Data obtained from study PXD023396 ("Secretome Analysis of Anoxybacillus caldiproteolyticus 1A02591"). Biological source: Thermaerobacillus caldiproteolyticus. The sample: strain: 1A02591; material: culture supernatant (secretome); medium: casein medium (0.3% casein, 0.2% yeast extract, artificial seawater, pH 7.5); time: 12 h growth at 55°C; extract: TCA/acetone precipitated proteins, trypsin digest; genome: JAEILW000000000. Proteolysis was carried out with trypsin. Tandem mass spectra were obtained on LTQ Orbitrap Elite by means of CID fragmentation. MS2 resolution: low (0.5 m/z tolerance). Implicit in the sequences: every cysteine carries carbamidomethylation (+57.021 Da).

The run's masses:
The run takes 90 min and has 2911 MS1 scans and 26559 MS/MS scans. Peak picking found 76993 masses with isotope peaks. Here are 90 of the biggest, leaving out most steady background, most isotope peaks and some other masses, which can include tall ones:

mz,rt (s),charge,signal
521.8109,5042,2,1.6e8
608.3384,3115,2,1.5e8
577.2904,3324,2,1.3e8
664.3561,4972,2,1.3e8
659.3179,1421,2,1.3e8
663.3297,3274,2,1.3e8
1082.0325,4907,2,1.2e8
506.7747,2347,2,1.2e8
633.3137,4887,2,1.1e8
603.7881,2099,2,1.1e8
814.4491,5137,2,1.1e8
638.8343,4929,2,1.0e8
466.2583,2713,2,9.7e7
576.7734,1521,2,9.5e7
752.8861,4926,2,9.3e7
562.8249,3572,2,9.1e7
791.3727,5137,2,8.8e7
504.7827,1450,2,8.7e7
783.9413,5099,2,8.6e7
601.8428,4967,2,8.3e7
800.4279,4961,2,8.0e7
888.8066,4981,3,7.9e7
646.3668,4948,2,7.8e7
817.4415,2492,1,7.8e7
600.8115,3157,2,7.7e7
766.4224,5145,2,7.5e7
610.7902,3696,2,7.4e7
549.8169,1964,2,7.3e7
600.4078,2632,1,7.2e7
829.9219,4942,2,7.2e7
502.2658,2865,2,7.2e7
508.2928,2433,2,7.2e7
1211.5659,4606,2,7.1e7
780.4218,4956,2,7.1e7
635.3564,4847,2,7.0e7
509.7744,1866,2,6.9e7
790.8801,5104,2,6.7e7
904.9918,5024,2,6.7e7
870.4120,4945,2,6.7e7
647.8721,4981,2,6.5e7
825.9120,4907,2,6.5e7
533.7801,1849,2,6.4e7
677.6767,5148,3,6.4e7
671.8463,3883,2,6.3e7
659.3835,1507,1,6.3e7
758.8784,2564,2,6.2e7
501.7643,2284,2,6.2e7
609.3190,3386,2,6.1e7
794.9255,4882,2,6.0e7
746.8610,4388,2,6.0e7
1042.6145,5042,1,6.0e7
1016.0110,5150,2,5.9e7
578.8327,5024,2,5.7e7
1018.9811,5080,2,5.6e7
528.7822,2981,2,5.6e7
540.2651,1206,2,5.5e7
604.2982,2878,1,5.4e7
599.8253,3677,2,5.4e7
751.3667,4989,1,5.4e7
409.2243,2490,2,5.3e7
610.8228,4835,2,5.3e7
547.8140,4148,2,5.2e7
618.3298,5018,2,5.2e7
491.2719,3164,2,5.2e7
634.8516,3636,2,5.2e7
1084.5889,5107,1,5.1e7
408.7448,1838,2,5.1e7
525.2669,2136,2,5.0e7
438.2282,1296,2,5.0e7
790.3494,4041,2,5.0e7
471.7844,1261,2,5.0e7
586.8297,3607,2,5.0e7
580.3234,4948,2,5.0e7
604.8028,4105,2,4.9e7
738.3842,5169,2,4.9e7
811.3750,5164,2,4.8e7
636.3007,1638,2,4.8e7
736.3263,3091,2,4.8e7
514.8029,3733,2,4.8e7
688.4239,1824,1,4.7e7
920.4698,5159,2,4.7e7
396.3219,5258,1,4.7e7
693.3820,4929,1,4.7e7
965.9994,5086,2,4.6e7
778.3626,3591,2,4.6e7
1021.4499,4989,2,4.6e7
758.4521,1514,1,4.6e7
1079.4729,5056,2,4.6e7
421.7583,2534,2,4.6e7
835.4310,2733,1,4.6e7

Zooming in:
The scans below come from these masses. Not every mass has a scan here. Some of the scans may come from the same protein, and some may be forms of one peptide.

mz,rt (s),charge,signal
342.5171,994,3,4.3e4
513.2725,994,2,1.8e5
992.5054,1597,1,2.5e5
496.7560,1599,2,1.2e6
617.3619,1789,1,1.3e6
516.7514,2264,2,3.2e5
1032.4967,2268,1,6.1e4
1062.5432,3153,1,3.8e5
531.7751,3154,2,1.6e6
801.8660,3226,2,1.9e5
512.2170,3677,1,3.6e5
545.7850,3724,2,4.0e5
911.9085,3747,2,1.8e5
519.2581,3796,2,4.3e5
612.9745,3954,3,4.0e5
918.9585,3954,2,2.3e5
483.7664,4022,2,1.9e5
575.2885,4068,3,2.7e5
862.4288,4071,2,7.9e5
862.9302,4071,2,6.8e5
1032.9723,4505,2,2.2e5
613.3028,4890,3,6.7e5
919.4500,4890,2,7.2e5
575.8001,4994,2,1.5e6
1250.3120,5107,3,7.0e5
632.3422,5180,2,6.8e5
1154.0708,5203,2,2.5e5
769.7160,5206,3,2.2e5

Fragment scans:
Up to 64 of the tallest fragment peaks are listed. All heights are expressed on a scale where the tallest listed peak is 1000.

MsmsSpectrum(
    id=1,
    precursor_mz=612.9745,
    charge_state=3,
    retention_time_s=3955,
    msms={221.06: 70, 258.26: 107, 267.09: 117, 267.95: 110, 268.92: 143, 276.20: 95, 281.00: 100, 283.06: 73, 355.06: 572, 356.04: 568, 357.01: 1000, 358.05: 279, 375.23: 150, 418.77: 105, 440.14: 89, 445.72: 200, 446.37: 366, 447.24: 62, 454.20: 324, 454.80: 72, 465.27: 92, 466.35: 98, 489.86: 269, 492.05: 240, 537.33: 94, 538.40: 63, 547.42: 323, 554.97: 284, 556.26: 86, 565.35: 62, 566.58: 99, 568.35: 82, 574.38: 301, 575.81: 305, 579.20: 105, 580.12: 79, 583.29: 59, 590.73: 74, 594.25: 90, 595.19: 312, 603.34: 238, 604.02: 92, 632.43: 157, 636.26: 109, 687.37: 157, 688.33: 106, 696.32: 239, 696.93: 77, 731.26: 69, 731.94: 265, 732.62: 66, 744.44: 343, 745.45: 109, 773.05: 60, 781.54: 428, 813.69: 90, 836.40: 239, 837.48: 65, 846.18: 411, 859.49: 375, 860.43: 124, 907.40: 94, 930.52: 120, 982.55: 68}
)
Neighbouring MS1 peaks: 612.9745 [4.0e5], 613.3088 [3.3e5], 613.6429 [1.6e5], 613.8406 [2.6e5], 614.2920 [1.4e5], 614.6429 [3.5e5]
Fragment ions: 276.20 [y2+ +EK] | 375.23 [y3+ +V] | 446.37 [y4+ +A] | 574.38 [y5+ +Q] | 687.37 [y6+ +L] | 744.44 [y7+ +G] | 859.49 [y8+ +D] | 930.52 [y9+ +A] | 537.33 [b5+] | 636.26 [b6+ +V] | 836.40 [b8+ +AE] | 418.77 [b8++] | 907.40 [b9+ +A] | 454.20 [b9++] | 489.86 [b10++ +A] | 547.42 [b11++ +D] | 575.81 [b12++ +G] | 632.43 [b13++ +L] | 696.32 [b14++ +Q] | 731.94 [b15++ +A] | 781.54 [b16++ +V] | 846.18 [b17++ +E] | 556.26 [y16+++ or y5-H2O+] | 447.24 [y4+ iso1] | 745.45 [y7+ iso1] | 837.48 [b8+ iso1] | 860.43 [y8+ iso1]
Rank 1: NGHEVVAEAADGLQAVEK, very high

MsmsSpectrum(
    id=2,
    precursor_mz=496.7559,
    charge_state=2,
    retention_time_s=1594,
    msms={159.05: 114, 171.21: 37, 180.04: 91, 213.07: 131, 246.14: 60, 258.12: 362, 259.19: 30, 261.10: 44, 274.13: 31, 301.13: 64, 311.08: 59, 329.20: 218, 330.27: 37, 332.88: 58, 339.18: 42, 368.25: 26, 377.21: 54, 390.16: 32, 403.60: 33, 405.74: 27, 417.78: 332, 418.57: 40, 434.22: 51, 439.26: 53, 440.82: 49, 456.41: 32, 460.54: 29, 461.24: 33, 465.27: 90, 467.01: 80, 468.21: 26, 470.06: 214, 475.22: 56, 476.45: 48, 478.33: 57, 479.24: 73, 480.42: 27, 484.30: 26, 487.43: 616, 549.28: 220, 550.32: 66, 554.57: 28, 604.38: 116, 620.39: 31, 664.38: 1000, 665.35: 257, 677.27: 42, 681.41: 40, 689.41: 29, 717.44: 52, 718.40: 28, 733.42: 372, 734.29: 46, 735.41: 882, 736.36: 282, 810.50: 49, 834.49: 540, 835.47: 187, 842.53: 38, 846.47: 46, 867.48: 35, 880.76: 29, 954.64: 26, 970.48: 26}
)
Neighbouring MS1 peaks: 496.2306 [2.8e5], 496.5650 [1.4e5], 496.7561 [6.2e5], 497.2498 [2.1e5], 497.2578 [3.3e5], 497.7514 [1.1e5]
Fragment ions: 439.26 [y3+ +YEK] | 664.38 [y5+ +PQ] | 735.41 [y6+ +A] | 368.25 [y6++] | 834.49 [y7+ +V] | 417.78 [y7++] | 159.05 [b2+ +SA] | 258.12 [b3+ +V] | 329.20 [b4+ +A] | 846.47 [b8+] | 549.28 [y4-H2O+] | 689.41 [a7+] | 487.43 [precursor-H2O++] | 665.35 [y5+ iso1] | 736.36 [y6+ iso1] | 835.47 [y7+ iso1]
Rank 1: SAVAPQYEK, very high

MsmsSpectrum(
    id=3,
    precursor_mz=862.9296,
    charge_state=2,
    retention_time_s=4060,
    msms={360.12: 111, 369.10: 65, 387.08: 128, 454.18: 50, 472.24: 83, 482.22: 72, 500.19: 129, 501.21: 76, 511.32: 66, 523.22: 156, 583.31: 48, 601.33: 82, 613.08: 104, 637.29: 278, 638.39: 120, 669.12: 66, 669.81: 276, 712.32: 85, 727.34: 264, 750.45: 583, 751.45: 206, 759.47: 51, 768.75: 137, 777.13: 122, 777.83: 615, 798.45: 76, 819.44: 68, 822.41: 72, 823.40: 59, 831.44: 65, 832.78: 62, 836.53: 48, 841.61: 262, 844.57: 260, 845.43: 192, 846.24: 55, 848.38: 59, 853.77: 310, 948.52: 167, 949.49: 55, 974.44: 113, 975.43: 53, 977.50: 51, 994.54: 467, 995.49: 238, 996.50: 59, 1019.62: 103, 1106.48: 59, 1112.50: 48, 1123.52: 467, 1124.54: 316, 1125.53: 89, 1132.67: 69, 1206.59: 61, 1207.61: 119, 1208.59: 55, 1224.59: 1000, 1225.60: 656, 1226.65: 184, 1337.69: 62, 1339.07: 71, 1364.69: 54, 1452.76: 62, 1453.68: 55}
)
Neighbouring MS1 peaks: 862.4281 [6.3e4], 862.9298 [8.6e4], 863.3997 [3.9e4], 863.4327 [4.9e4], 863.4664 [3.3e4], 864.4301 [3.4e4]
Fragment ions: 360.12 [y3+ +GKR] | 523.22 [y4+ +Y] | 637.29 [y5+ +N] | 750.45 [y6+ +L] | 994.54 [y8+ +ED] | 1123.52 [y9+ +E] | 1224.59 [y10+ +T] | 613.08 [y10++] | 1337.69 [y11+ +I] | 669.81 [y11++] | 1452.76 [y12+ +D] | 727.34 [y12++] | 777.83 [y13++ +T] | 387.08 [b4+] | 500.19 [b5+ +I] | 601.33 [b6+ +T] | 974.44 [b9+ +EED] | 1364.69 [b12+ +LNY] | 848.38 [y7-NH3+] | 977.50 [y8-NH3+] | 1106.48 [y9-NH3+] | 1206.59 [y10-H2O+] | 1207.61 [y10-NH3+] | 369.10 [b4-H2O+] | 482.22 [b5-H2O+] | 583.31 [b6-H2O+] | 712.32 [b7-H2O+] | 472.24 [a5+] | 831.44 [a8+] | 853.77 [precursor-H2O++] | 638.39 [y5+ iso1] | 751.45 [y6+ iso1] | 975.43 [b9+ iso1] | 995.49 [y8+ iso1] | 1124.54 [y9+ iso1] | 1208.59 [y10-NH3+ iso1] | 1225.60 [y10+ iso1] | 1453.68 [y12+ iso1]
Rank 1: GITDITEEDLNYGKR via the M+1 peak, very high

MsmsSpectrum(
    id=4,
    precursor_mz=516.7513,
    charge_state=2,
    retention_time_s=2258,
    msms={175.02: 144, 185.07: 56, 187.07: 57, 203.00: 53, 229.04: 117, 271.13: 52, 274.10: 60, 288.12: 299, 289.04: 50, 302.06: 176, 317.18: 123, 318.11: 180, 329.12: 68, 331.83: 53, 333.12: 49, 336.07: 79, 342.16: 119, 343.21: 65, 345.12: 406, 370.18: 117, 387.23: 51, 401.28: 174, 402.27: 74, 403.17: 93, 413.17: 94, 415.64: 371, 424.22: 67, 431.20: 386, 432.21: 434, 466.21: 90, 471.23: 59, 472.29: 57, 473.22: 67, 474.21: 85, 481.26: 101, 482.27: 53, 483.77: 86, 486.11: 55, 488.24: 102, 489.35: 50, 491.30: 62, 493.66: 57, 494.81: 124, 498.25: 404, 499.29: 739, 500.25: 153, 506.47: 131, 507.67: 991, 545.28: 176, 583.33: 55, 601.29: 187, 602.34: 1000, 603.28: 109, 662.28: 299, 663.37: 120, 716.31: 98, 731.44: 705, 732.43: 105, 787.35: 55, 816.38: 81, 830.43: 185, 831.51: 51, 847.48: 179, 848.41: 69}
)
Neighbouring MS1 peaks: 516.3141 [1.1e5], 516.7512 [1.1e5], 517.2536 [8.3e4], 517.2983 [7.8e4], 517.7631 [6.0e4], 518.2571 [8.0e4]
Fragment ions: 317.18 [y3+ +AAR] | 432.21 [y4+ +D] | 545.28 [y5+ +L] | 602.34 [y6+ +G] | 731.44 [y7+ +E] | 830.43 [y8+ +V] | 415.64 [y8++] | 473.22 [y9++ +D] | 203.00 [b2+ +SD] | 302.06 [b3+ +V] | 431.20 [b4+ +E] | 488.24 [b5+ +G] | 601.29 [b6+ +L] | 716.31 [b7+ +D] | 787.35 [b8+ +A] | 185.07 [b2-H2O+] | 413.17 [b4-H2O+] | 583.33 [b6-H2O+] | 274.10 [a3+] | 403.17 [a4+] | 175.02 [a2+ or y1+] | 507.67 [precursor-H2O++] | 603.28 [y6+ iso1] | 732.43 [y7+ iso1] | 831.51 [y8+ iso1]
Rank 1: SDVEGLDAAR, very high

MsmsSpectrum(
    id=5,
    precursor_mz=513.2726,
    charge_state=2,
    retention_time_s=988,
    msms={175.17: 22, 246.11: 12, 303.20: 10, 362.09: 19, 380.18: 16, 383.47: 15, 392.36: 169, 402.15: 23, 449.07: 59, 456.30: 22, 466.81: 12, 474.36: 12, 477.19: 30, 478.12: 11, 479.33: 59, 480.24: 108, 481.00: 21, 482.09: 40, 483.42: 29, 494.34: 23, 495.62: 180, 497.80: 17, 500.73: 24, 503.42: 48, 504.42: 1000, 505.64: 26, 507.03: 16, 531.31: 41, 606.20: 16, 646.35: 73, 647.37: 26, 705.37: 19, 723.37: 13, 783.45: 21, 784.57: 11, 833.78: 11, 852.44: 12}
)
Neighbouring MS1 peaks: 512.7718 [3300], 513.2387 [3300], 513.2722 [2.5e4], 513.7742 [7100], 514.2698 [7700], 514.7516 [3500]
Fragment ions: 175.17 [y1+ +R] | 303.20 [y2+ +K] | 402.15 [y3+ +V] | 531.31 [y4+ +E] | 646.35 [y5+ +D] | 783.45 [y6+ +H] | 392.36 [y6++] | 723.37 [b6+] | 477.19 [b4-H2O+] | 705.37 [b6-H2O+] | 504.42 [precursor-H2O++] | 478.12 [b4-H2O+ iso1] | 647.37 [y5+ iso1] | 784.57 [y6+ iso1]
Rank 1: EIHDEVKR, very high

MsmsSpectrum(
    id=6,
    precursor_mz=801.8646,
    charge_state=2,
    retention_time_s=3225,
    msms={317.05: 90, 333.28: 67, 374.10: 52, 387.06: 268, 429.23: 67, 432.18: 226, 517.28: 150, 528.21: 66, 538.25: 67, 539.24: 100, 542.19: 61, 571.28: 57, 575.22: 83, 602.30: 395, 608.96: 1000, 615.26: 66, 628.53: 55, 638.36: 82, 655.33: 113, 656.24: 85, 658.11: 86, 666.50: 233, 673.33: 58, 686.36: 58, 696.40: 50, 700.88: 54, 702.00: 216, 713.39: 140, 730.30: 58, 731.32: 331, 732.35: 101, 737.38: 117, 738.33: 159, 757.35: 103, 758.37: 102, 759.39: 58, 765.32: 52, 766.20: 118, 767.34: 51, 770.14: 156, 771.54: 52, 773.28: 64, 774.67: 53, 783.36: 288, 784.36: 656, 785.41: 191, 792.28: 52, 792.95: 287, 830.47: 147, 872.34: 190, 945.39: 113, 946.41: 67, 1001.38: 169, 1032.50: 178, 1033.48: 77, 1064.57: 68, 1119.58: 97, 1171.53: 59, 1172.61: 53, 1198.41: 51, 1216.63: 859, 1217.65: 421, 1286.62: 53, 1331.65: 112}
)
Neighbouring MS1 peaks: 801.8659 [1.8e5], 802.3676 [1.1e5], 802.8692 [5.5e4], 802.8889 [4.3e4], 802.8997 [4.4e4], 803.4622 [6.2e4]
Against scan 4, the neutral mass is about 570.23 Da heavier. Shared peaks include that scan's y3+, y4+, y6+, y7+ and y8+. Moved by the same mass: that scan's b2+ to 773.28 (b8+ here), b3+ to 872.34 (b9+ here), b4+ to 1001.38 (b10+ here), b6+ to 1171.53 (b12+ here), b7+ to 1286.62 (b13+ here).
Fragment ions: 317.05 [y3+ +AAR] | 432.18 [y4+ +D] | 602.30 [y6+ +GL] | 731.32 [y7+ +E] | 830.47 [y8+ +V] | 945.39 [y9+ +D] | 1032.50 [y10+ +S] | 1119.58 [y11+ +S] | 1216.63 [y12+ +P] | 608.96 [y12++] | 1331.65 [y13+ +D] | 666.50 [y13++] | 702.00 [y14++ +A] | 387.06 [b4+] | 571.28 [b6+ +PS] | 658.11 [b7+ +S] | 773.28 [b8+ +D] | 872.34 [b9+ +V] | 1001.38 [b10+ +E] | 1171.53 [b12+ +GL] | 1286.62 [b13+ +D] | 528.21 [y5-NH3+] | 713.39 [y7-H2O+] | 757.35 [y15-H2O++] | 792.95 [precursor-H2O++] | 732.35 [y7+ iso1] | 946.41 [y9+ iso1] | 1033.48 [y10+ iso1] | 1172.61 [b12+ iso1] | 1217.65 [y12+ iso1]
Rank 1: AEADPSSDVEGLDAAR, very high

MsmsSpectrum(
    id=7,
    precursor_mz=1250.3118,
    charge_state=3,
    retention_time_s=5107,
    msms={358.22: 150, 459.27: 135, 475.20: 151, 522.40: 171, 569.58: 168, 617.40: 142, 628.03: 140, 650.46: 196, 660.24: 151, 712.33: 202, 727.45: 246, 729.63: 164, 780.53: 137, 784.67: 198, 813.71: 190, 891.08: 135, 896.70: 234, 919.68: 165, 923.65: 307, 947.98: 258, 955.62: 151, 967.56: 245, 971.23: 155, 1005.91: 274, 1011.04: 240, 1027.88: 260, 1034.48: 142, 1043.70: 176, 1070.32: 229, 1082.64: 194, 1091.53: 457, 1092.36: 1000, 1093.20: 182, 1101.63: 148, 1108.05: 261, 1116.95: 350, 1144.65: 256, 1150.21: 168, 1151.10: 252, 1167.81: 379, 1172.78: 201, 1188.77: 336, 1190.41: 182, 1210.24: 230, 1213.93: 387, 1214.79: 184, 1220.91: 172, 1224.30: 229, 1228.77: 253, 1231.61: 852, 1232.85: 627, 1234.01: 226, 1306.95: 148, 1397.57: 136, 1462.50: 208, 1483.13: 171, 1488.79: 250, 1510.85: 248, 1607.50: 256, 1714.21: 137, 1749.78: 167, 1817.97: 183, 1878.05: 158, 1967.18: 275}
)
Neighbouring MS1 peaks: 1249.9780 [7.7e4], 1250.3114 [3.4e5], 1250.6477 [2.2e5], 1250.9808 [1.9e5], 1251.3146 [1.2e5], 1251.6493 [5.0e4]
Fragment ions: nothing assigned
Rank 1: no peptide assigned

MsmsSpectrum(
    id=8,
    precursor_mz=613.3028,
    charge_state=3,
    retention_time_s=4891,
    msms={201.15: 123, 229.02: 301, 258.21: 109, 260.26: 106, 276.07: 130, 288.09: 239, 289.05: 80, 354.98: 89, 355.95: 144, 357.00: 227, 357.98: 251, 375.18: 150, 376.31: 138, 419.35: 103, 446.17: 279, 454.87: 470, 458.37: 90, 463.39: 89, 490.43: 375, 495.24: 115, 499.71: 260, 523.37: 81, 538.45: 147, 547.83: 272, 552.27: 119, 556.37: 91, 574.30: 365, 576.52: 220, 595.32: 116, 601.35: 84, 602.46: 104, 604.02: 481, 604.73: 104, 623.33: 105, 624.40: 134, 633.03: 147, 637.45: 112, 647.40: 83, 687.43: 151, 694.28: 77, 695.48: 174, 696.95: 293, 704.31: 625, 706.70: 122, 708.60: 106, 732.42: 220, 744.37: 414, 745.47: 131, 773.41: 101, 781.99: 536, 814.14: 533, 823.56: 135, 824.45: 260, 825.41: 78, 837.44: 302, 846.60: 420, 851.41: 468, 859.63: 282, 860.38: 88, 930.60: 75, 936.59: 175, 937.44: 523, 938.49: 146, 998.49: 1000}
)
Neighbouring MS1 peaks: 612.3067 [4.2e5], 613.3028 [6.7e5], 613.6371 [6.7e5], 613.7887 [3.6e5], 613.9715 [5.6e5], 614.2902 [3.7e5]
Compared with scan 1, this peptide measures about 0.98 Da heavier. Shared peaks include that scan's b17++, y2+, y3+, y4+, y5+, y6+, y7+ and y9+.
Fragment ions: 276.07 [y2+ +EK] | 375.18 [y3+ +V] | 446.17 [y4+ +A] | 574.30 [y5+ +Q] | 687.43 [y6+ +L] | 744.37 [y7+ +G] | 930.60 [y9+ +AD] | 601.35 [y12++ +AEA] | 637.45 [b6+] | 837.44 [b8+ +AE] | 419.35 [b8++] | 454.87 [b9++ +A] | 490.43 [b10++ +A] | 547.83 [b11++ +D] | 576.52 [b12++ +G] | 633.03 [b13++ +L] | 696.95 [b14++ +Q] | 732.42 [b15++ +A] | 781.99 [b16++ +V] | 846.60 [b17++ +E] | 258.21 [y2-H2O+] | 745.47 [y7+ iso1]
Rank 1: N[+0.9840]GHEVVAEAADGLQAVEK, high

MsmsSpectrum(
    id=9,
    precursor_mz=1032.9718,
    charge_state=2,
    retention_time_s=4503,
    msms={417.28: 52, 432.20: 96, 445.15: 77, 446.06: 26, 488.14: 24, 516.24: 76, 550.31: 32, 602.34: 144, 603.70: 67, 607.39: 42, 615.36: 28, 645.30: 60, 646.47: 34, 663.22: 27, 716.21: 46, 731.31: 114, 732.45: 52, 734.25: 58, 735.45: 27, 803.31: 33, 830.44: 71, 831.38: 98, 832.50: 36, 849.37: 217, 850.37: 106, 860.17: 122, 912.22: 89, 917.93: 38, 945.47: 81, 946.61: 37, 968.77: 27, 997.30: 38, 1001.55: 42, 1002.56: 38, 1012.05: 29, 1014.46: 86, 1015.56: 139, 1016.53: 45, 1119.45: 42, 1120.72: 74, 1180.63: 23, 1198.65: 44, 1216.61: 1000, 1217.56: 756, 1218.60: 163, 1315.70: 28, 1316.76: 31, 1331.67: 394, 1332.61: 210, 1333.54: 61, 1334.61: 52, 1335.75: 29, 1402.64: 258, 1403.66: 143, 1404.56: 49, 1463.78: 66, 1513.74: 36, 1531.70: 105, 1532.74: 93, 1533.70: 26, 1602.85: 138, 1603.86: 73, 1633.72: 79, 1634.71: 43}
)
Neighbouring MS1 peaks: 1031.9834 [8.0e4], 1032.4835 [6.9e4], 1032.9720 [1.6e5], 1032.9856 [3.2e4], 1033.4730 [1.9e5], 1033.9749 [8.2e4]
Against scan 6, this peptide measures about 462.21 Da heavier. Recurring here: that scan's y4+, y6+, y7+, y8+, y9+, y11+, y12+ and y13+. Shifted by that mass: scan 6's b4+ to 849.37 (b8+ here), b9+ to 1334.61 (b13+ here), b12+ to 1633.72 (b16+ here).
Fragment ions: 432.20 [y4+] | 602.34 [y6+ +GL] | 731.31 [y7+ +E] | 830.44 [y8+ +V] | 945.47 [y9+ +D] | 1119.45 [y11+ +SS] | 1216.61 [y12+ +P] | 1331.67 [y13+ +D] | 1402.64 [y14+ +A] | 1531.70 [y15+ +E] | 1602.85 [y16+ +A] | 912.22 [y18++ +GY] | 663.22 [b6+] | 734.25 [b7+ +A] | 849.37 [b8+ +D] | 1334.61 [b13+] | 1633.72 [b16+ +EGL] | 1014.46 [y10-H2O+] | 1198.65 [y12-H2O+] | 1513.74 [y15-H2O+] | 445.15 [b4-H2O+] | 516.24 [b5-H2O+] | 645.30 [b6-H2O+] | 831.38 [b8-H2O+] | 1015.56 [y10-NH3+ or b10-H2O+] | 446.06 [b4-H2O+ iso1] | 732.45 [y7+ iso1] | 832.50 [b8-H2O+ iso1] | 850.37 [b8+ iso1] | 946.61 [y9+ iso1] | 1217.56 [y12+ iso1] | 1332.61 [y13+ iso1] | 1335.75 [b13+ iso1] | 1403.66 [y14+ iso1] | 1532.74 [y15+ iso1] | 1603.86 [y16+ iso1] | 1634.71 [b16+ iso1]
Rank 1: ELGYAEADPSSDVEGLDAAR, very high

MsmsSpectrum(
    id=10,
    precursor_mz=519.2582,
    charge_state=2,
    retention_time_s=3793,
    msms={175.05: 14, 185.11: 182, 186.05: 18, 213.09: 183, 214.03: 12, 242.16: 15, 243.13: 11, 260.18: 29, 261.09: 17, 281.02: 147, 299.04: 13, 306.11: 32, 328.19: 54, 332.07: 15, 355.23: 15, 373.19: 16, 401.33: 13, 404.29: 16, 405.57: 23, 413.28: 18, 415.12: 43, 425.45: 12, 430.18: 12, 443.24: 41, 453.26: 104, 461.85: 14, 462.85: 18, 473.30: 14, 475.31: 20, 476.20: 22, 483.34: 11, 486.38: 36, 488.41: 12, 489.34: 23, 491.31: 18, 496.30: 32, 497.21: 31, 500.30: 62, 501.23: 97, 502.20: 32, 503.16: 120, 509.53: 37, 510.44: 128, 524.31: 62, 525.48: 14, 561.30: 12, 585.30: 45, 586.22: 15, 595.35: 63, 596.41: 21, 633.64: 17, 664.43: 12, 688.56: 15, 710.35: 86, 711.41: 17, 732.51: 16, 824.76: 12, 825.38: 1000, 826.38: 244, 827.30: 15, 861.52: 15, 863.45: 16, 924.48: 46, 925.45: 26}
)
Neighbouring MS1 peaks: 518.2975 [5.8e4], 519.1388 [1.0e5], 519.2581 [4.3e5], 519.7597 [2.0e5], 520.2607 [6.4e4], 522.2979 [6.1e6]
Fragment ions: 306.11 [y2+ +MR] | 453.26 [y3+ +F] | 524.31 [y4+ +A] | 595.35 [y5+ +A] | 710.35 [y6+ +D] | 825.38 [y7+ +D] | 924.48 [y8+ +V] | 213.09 [b2+ +IV] | 328.19 [b3+ +D] | 443.24 [b4+ +D] | 585.30 [b6+ +AA] | 496.30 [b5-H2O+] | 185.11 [a2+] | 510.44 [precursor-H2O++] | 525.48 [y4+ iso1] | 586.22 [b6+ iso1] | 596.41 [y5+ iso1] | 711.41 [y6+ iso1] | 826.38 [y7+ iso1] | 925.45 [y8+ iso1]
Rank 1: IVDDAAFMR, very high

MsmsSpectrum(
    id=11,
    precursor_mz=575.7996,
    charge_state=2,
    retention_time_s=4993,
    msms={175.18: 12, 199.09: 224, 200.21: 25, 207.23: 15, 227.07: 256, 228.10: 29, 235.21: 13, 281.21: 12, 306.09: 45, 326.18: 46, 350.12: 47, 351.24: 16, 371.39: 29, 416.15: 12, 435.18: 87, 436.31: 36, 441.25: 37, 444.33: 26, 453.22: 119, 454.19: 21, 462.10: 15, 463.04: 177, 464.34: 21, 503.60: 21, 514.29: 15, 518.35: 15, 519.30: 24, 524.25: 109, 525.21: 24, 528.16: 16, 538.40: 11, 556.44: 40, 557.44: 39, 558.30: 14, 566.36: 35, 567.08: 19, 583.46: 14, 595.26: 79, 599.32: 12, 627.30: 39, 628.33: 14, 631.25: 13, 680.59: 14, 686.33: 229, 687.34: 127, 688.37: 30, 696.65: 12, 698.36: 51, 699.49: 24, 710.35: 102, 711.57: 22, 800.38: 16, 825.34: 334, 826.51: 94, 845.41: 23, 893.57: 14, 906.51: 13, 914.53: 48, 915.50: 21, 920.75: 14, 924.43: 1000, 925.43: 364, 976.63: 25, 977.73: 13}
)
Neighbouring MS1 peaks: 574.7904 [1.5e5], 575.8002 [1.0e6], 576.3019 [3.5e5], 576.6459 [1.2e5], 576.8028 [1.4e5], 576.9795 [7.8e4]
Against scan 10, the neutral mass is about 113.08 Da heavier. The peaks in common include scan 10's y2+, y3+, y4+, y5+, y6+, y7+ and y8+. Shifted by that mass: scan 10's b2+ to 326.18 (b3+ here), b3+ to 441.25 (b4+ here), b6+ to 698.36 (b7+ here).
Fragment ions: 306.09 [y2+ +MR] | 453.22 [y3+ +F] | 524.25 [y4+ +A] | 595.26 [y5+ +A] | 710.35 [y6+ +D] | 825.34 [y7+ +D] | 924.43 [y8+ +V] | 463.04 [y8++] | 519.30 [y9++ +I] | 227.07 [b2+ +LI] | 326.18 [b3+ +V] | 441.25 [b4+ +D] | 627.30 [b6+ +DA] | 698.36 [b7+ +A] | 845.41 [b8+ +F] | 435.18 [y3-H2O+] | 199.09 [a2+] | 436.31 [y3-H2O+ iso1] | 454.19 [y3+ iso1] | 525.21 [y4+ iso1] | 628.33 [b6+ iso1] | 699.49 [b7+ iso1] | 826.51 [y7+ iso1] | 925.43 [y8+ iso1]
Rank 1: LIVDDAAFMR, very high

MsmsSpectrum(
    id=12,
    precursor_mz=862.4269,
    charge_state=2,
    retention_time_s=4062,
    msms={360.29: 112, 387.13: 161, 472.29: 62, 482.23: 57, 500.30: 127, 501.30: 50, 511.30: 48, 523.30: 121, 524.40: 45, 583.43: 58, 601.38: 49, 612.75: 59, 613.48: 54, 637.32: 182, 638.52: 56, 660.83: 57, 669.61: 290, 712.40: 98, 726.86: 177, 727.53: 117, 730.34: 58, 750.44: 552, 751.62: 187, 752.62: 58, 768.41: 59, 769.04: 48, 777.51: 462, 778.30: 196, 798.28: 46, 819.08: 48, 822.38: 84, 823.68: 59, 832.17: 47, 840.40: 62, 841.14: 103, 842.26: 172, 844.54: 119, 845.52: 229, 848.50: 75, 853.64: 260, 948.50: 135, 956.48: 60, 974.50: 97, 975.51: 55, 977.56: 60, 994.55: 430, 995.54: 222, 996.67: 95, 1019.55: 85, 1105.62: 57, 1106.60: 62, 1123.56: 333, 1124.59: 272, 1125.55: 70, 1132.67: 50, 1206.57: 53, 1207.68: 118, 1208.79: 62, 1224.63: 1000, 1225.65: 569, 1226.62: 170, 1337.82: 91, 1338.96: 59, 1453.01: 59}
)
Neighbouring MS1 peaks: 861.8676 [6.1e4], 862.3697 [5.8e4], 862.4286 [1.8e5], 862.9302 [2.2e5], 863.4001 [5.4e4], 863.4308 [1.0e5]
Fragment ions: 360.29 [y3+ +GKR] | 523.30 [y4+ +Y] | 637.32 [y5+ +N] | 750.44 [y6+ +L] | 994.55 [y8+ +ED] | 1123.56 [y9+ +E] | 1224.63 [y10+ +T] | 612.75 [y10++] | 1337.82 [y11+ +I] | 669.61 [y11++] | 726.86 [y12++ +D] | 777.51 [y13++ +T] | 387.13 [b4+] | 500.30 [b5+ +I] | 601.38 [b6+ +T] | 730.34 [b7+ +E] | 974.50 [b9+ +ED] | 848.50 [y7-NH3+] | 977.56 [y8-NH3+] | 1105.62 [y9-H2O+] | 1106.60 [y9-NH3+] | 1206.57 [y10-H2O+] | 768.41 [y13-H2O++] | 482.23 [b5-H2O+] | 583.43 [b6-H2O+] | 712.40 [b7-H2O+] | 956.48 [b9-H2O+] | 472.29 [a5+] | 853.64 [precursor-H2O++] | 501.30 [b5+ iso1] | 524.40 [y4+ iso1] | 638.52 [y5+ iso1] | 751.62 [y6+ iso1] | 975.51 [b9+ iso1] | 995.54 [y8+ iso1] | 1124.59 [y9+ iso1] | 1225.65 [y10+ iso1] | 1338.96 [y11+ iso1]
Rank 1: GITDITEEDLNYGKR, very high

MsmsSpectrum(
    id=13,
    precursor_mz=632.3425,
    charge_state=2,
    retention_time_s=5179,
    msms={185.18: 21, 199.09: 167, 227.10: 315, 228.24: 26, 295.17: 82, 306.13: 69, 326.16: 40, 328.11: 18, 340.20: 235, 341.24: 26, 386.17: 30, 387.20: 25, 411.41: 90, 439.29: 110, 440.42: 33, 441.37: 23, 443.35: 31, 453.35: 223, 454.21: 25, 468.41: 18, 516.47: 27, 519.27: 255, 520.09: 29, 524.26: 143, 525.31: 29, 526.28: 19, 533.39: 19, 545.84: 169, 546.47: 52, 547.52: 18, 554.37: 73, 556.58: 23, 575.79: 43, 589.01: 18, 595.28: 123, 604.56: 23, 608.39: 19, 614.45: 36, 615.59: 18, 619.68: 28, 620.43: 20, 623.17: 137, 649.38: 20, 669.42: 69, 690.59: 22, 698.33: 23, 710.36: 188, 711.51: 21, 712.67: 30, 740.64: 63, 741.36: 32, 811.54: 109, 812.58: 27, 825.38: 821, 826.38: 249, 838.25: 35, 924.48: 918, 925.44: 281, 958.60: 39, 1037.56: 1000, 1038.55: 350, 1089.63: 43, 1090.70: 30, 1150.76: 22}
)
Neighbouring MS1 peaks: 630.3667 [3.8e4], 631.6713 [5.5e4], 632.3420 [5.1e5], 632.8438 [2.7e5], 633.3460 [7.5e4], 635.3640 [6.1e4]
Relative to scan 11, this peptide measures about 113.09 Da heavier. Shared peaks include scan 11's y2+, y3+, y4+, y5+, y6+, y7+, y8+ and y9++. Shifted by that mass: scan 11's b3+ to 439.29 (b4+ here), b4+ to 554.37 (b5+ here), b7+ to 811.54 (b8+ here), b8+ to 958.60 (b9+ here).
Fragment ions: 306.13 [y2+ +MR] | 453.35 [y3+ +F] | 524.26 [y4+ +A] | 595.28 [y5+ +A] | 710.36 [y6+ +D] | 825.38 [y7+ +D] | 924.48 [y8+ +V] | 1037.56 [y9+ +I] | 519.27 [y9++] | 1150.76 [y10+ +L] | 575.79 [y10++] | 227.10 [b2+ +IL] | 340.20 [b3+ +I] | 439.29 [b4+ +V] | 554.37 [b5+ +D] | 669.42 [b6+ +D] | 811.54 [b8+ +AA] | 958.60 [b9+ +F] | 1089.63 [b10+ +M] | 199.09 [a2+] | 411.41 [a4+] | 623.17 [precursor-H2O++] | 440.42 [b4+ iso1] | 454.21 [y3+ iso1] | 525.31 [y4+ iso1] | 711.51 [y6+ iso1] | 812.58 [b8+ iso1] | 826.38 [y7+ iso1] | 925.44 [y8+ iso1] | 1038.55 [y9+ iso1] | 1090.70 [b10+ iso1]
Rank 1: ILIVDDAAFMR, very high

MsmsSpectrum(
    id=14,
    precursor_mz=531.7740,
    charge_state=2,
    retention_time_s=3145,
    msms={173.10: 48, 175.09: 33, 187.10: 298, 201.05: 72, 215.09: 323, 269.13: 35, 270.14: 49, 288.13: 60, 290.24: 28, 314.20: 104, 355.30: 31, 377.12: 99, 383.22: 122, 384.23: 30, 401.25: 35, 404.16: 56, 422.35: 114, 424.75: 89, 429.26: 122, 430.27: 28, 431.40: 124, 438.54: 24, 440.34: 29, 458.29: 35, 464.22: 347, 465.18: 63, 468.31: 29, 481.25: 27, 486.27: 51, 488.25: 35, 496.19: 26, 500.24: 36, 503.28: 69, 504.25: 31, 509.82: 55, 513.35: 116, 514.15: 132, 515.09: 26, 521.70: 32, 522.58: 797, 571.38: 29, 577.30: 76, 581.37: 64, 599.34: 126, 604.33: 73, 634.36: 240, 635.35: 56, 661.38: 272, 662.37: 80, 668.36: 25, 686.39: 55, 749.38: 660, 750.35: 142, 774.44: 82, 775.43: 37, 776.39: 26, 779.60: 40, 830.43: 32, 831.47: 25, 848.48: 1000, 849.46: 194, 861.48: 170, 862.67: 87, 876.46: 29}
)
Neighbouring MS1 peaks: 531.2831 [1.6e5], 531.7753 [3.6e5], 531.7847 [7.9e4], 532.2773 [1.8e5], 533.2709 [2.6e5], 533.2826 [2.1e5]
Fragment ions: 175.09 [y1+ +R] | 290.24 [y2+ +D] | 377.12 [y3+ +S] | 464.22 [y4+ +S] | 577.30 [y5+ +L] | 634.36 [y6+ +G] | 749.38 [y7+ +D] | 848.48 [y8+ +V] | 424.75 [y8++] | 481.25 [y9++ +L] | 215.09 [b2+ +TL] | 314.20 [b3+ +V] | 429.26 [b4+ +D] | 486.27 [b5+ +G] | 599.34 [b6+ +L] | 686.39 [b7+ +S] | 830.43 [y8-H2O+] | 468.31 [b5-H2O+] | 581.37 [b6-H2O+] | 668.36 [b7-H2O+] | 187.10 [a2+] | 401.25 [a4+] | 458.29 [a5+] | 571.38 [a6+] | 522.58 [precursor-H2O++] | 430.27 [b4+ iso1] | 465.18 [y4+ iso1] | 635.35 [y6+ iso1] | 750.35 [y7+ iso1] | 849.46 [y8+ iso1]
Rank 1: TLVDGLSSDR, very high

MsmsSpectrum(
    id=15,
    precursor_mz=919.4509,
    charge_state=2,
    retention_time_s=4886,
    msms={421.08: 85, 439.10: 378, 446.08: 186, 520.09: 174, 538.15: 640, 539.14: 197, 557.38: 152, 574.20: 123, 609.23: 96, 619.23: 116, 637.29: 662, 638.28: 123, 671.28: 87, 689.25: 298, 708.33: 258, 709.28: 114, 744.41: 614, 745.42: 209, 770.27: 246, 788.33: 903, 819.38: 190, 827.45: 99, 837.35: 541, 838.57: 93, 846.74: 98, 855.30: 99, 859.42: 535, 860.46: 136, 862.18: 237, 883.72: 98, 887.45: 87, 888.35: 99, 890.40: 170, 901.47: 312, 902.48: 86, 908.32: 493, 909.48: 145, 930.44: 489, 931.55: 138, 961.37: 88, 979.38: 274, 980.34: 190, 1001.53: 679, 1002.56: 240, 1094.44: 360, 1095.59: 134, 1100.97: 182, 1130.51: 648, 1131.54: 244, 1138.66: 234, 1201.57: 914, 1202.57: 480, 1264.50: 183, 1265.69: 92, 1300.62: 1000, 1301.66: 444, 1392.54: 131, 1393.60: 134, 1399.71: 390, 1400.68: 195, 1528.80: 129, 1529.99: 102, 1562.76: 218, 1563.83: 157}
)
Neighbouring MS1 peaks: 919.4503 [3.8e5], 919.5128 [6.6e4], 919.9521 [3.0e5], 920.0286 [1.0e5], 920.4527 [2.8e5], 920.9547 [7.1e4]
Same neutral mass as scan 8, in a different charge state and at about the same time. Shared peaks include scan 8's b6+, b8+, y4+, y5+, y7+ and y9+.
Fragment ions: 446.08 [y4+] | 574.20 [y5+ +Q] | 744.41 [y7+ +GL] | 859.42 [y8+ +D] | 930.44 [y9+ +A] | 1001.53 [y10+ +A] | 1130.51 [y11+ +E] | 1201.57 [y12+ +A] | 1300.62 [y13+ +V] | 1399.71 [y14+ +V] | 1528.80 [y15+ +E] | 862.18 [y17++ +GH] | 439.10 [b4+] | 538.15 [b5+ +V] | 637.29 [b6+ +V] | 708.33 [b7+ +A] | 837.35 [b8+ +E] | 908.32 [b9+ +A] | 979.38 [b10+ +A] | 1094.44 [b11+ +D] | 1264.50 [b13+ +GL] | 1392.54 [b14+ +Q] | 1562.76 [b16+ +AV] | 421.08 [b4-H2O+] | 520.09 [b5-H2O+] | 619.23 [b6-H2O+] | 819.38 [b8-H2O+] | 890.40 [b9-H2O+] | 961.37 [b10-H2O+] | 609.23 [a6+] | 539.14 [b5+ iso1] | 638.28 [b6+ iso1] | 709.28 [b7+ iso1] | 745.42 [y7+ iso1] | 860.46 [y8+ iso1] | 909.48 [b9+ iso1] | 931.55 [y9+ iso1] | 980.34 [b10+ iso1] | 1002.56 [y10+ iso1] | 1095.59 [b11+ iso1] | 1131.54 [y11+ iso1] | 1202.57 [y12+ iso1] | 1265.69 [b13+ iso1] | 1301.66 [y13+ iso1] | 1393.60 [b14+ iso1] | 1400.68 [y14+ iso1] | 1529.99 [y15+ iso1] | 1563.83 [b16+ iso1]
Rank 1: N[+0.9840]GHEVVAEAADGLQAVEK, very high

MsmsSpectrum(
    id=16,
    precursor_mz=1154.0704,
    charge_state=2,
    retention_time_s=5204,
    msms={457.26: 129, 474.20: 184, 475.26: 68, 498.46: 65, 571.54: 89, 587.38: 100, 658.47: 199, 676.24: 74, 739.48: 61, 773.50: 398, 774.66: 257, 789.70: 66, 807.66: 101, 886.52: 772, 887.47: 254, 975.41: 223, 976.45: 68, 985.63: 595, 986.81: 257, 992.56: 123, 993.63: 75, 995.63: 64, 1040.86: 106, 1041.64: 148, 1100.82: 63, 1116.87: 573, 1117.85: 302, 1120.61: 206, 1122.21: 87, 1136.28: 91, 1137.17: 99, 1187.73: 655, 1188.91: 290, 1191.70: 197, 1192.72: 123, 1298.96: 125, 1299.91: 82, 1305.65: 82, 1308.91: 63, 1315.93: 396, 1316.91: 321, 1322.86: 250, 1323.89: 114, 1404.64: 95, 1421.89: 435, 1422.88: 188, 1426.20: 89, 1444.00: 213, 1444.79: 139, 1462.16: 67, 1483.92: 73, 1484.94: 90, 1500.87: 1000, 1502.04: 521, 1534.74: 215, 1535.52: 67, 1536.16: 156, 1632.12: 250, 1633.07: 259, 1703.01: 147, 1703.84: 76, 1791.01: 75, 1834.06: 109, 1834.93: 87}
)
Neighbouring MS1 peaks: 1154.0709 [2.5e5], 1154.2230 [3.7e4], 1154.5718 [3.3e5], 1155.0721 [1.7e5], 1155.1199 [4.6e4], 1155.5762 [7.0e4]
Fragment ions: 474.20 [y5+] | 773.50 [y8+ +DAI] | 886.52 [y9+ +I] | 985.63 [y10+ +V] | 1116.87 [y11+ +M] | 1187.73 [y12+ +A] | 1315.93 [y13+ +Q] | 1444.00 [y14+ +Q] | 1500.87 [y15+ +G] | 1632.12 [y16+ +M] | 1703.01 [y17+ +A] | 676.24 [b6+] | 992.56 [b9+ +MGQ] | 1120.61 [b10+ +Q] | 1191.70 [b11+ +A] | 1322.86 [b12+ +M] | 1421.89 [b13+ +V] | 1534.74 [b14+ +I] | 1834.06 [b17+ +DAI] | 457.26 [y5-NH3+] | 1483.92 [y15-NH3+] | 789.70 [b7-H2O+] | 1305.65 [b12-NH3+] | 1404.64 [b13-NH3+] | 587.38 [y6+ or b5-H2O+] | 658.47 [y7+ or b6-H2O+] | 807.66 [b7+ or y16-H2O++] | 975.41 [b9-NH3+ or y19++] | 475.26 [y5+ iso1] | 774.66 [y8+ iso1] | 887.47 [y9+ iso1] | 986.81 [y10+ iso1] | 993.63 [b9+ iso1] | 1117.85 [y11+ iso1] | 1188.91 [y12+ iso1] | 1192.72 [b11+ iso1] | 1316.91 [y13+ iso1] | 1323.89 [b12+ iso1] | 1422.88 [b13+ iso1] | 1502.04 [y15+ iso1] | 1633.07 [y16+ iso1] | 1834.93 [b17+ iso1]
Rank 1: IIMCSAMGQQAMVIDAIQAGAK, very high

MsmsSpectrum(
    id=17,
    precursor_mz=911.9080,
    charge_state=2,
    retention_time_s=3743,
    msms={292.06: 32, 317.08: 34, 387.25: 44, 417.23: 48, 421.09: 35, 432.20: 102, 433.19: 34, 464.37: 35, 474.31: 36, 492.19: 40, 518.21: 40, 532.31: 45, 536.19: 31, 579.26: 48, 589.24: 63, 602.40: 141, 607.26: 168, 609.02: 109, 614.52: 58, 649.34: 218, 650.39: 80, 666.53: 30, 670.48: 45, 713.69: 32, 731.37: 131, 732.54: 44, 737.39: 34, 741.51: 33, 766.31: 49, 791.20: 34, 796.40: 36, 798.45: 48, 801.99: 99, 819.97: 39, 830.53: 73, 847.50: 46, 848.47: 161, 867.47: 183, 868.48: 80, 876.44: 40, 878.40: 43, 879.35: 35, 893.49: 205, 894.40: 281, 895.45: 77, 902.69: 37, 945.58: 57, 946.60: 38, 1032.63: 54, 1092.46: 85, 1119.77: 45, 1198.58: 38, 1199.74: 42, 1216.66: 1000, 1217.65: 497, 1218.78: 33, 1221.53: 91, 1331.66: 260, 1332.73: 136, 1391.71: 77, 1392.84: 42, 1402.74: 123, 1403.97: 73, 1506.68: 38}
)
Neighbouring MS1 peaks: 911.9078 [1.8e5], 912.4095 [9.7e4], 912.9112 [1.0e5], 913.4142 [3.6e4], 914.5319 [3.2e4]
Compared with scan 6, the neutral mass is about 220.09 Da heavier. The peaks in common include that scan's y7+, y8+, y9+, y10+, y12+, y12++, y13+ and y13++. Shifted by that mass: scan 6's b4+ to 607.26 (b6+ here), b7+ to 878.40 (b9+ here), b9+ to 1092.46 (b11+ here), b10+ to 1221.53 (b12+ here), b12+ to 1391.71 (b14+ here).
Fragment ions: 432.20 [y4+] | 602.40 [y6+ +GL] | 731.37 [y7+ +E] | 830.53 [y8+ +V] | 945.58 [y9+ +D] | 1032.63 [y10+ +S] | 1216.66 [y12+ +PS] | 609.02 [y12++] | 1331.66 [y13+ +D] | 666.53 [y13++] | 1402.74 [y14+ +A] | 801.99 [y16++ +AE] | 292.06 [b3+ +GYA] | 421.09 [b4+ +E] | 492.19 [b5+ +A] | 607.26 [b6+ +D] | 878.40 [b9+ +PSS] | 1092.46 [b11+ +DV] | 1221.53 [b12+ +E] | 1391.71 [b14+ +GL] | 1506.68 [b15+ +D] | 1198.58 [y12-H2O+] | 474.31 [b5-H2O+] | 589.24 [b6-H2O+] | 579.26 [a6+] | 433.19 [y4+ iso1] | 732.54 [y7+ iso1] | 946.60 [y9+ iso1] | 1217.65 [y12+ iso1] | 1332.73 [y13+ iso1] | 1392.84 [b14+ iso1]
Rank 1: GYAEADPSSDVEGLDAAR, very high

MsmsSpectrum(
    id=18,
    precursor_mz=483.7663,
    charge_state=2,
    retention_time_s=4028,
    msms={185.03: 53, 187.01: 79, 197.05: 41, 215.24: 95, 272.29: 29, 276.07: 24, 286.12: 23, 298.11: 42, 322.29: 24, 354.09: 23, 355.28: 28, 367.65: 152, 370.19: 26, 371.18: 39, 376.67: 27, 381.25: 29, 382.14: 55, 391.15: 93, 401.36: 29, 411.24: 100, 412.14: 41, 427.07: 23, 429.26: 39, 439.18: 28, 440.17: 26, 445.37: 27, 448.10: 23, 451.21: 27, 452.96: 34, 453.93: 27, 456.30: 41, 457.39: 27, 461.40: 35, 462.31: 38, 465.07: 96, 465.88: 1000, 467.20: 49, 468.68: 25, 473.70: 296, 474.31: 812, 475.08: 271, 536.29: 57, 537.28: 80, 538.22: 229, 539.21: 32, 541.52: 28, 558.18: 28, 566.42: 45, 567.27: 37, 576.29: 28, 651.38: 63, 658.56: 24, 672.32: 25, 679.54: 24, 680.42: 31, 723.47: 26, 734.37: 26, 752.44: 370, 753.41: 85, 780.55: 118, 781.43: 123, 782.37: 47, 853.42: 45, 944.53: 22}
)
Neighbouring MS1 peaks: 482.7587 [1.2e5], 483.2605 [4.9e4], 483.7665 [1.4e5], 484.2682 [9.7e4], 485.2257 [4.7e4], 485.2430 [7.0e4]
Fragment ions: 391.15 [y3+ +SER] | 538.22 [y4+ +F] | 651.38 [y5+ +L] | 752.44 [y6+ +T] | 853.42 [y7+ +T] | 215.24 [b2+ +IT] | 429.26 [b4+ +TL] | 576.29 [b5+ +F] | 286.12 [y2-H2O+] | 734.37 [y6-H2O+] | 367.65 [y6-H2O++] | 197.05 [b2-H2O+] | 298.11 [b3-H2O+] | 411.24 [b4-H2O+] | 474.31 [precursor-H2O++] | 539.21 [y4+ iso1] | 753.41 [y6+ iso1]
Rank 1: ITTLFSER, high

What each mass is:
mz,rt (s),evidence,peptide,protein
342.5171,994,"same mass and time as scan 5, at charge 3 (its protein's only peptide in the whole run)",EIHDEVKR,Dihydrolipoamide acetyltransferase component of pyruvate dehydrogenase complex (A0A7V9Z766) (rests on one peptide)
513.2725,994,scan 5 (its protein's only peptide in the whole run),EIHDEVKR,Dihydrolipoamide acetyltransferase component of pyruvate dehydrogenase complex (A0A7V9Z766) (rests on one peptide)
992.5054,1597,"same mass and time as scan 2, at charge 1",SAVAPQYEK,Homoserine dehydrogenase (A0A7W0BZ40)
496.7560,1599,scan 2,SAVAPQYEK,Homoserine dehydrogenase (A0A7W0BZ40)
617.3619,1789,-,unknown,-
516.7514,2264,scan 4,SDVEGLDAAR,Homoserine dehydrogenase (A0A7W0BZ40)
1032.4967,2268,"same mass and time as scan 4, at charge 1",SDVEGLDAAR,Homoserine dehydrogenase (A0A7W0BZ40)
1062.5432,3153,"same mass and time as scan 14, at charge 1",TLVDGLSSDR,Homoserine dehydrogenase (A0A7W0BZ40)
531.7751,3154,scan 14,TLVDGLSSDR,Homoserine dehydrogenase (A0A7W0BZ40)
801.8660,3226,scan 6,AEADPSSDVEGLDAAR,Homoserine dehydrogenase (A0A7W0BZ40)
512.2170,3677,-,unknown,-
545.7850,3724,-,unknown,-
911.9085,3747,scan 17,GYAEADPSSDVEGLDAAR,Homoserine dehydrogenase (A0A7W0BZ40)
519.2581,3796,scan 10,IVDDAAFMR,Two-component system chemotaxis response regulator CheY (A0A7V9Z4P0)
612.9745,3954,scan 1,NGHEVVAEAADGLQAVEK,Two-component system chemotaxis response regulator CheY (A0A7V9Z4P0)
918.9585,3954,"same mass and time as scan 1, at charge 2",NGHEVVAEAADGLQAVEK,Two-component system chemotaxis response regulator CheY (A0A7V9Z4P0)
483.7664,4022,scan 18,ITTLFSER,Homoserine dehydrogenase (A0A7W0BZ40)
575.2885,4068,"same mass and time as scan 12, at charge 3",GITDITEEDLNYGKR,Homoserine dehydrogenase (A0A7W0BZ40)
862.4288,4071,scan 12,GITDITEEDLNYGKR,Homoserine dehydrogenase (A0A7W0BZ40)
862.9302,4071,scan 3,GITDITEEDLNYGKR via the M+1 peak,Homoserine dehydrogenase (A0A7W0BZ40)
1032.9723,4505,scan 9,ELGYAEADPSSDVEGLDAAR,Homoserine dehydrogenase (A0A7W0BZ40)
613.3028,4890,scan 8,N[+0.9840]GHEVVAEAADGLQAVEK,Two-component system chemotaxis response regulator CheY (A0A7V9Z4P0)
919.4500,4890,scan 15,N[+0.9840]GHEVVAEAADGLQAVEK,Two-component system chemotaxis response regulator CheY (A0A7V9Z4P0)
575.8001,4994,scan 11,LIVDDAAFMR,Two-component system chemotaxis response regulator CheY (A0A7V9Z4P0)
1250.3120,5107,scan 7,unknown,-
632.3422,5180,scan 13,ILIVDDAAFMR,Two-component system chemotaxis response regulator CheY (A0A7V9Z4P0)
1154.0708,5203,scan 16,IIMCSAMGQQAMVIDAIQAGAK,Two-component system chemotaxis response regulator CheY (A0A7V9Z4P0)
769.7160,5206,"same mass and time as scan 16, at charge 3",IIMCSAMGQQAMVIDAIQAGAK,Two-component system chemotaxis response regulator CheY (A0A7V9Z4P0)

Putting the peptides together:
- Scans 1, 8, 10, 11, 13, 15 and 16: 5 peptides of Two-component system chemotaxis response regulator CheY (HNR31_000752, A0A7V9Z4P0, Thermaerobacillus caldiproteolyticus). These scans cover residues 4-14, 24-41 and 77-98 of its 119 residues.
- Scans 2, 3, 4, 6, 9, 12, 14, 17 and 18: 8 peptides of Homoserine dehydrogenase (HNR31_002423, A0A7W0BZ40, Thermaerobacillus caldiproteolyticus). These scans cover residues 142-151, 186-205, 228-242, 330-338 and 366-373 of its 432 residues.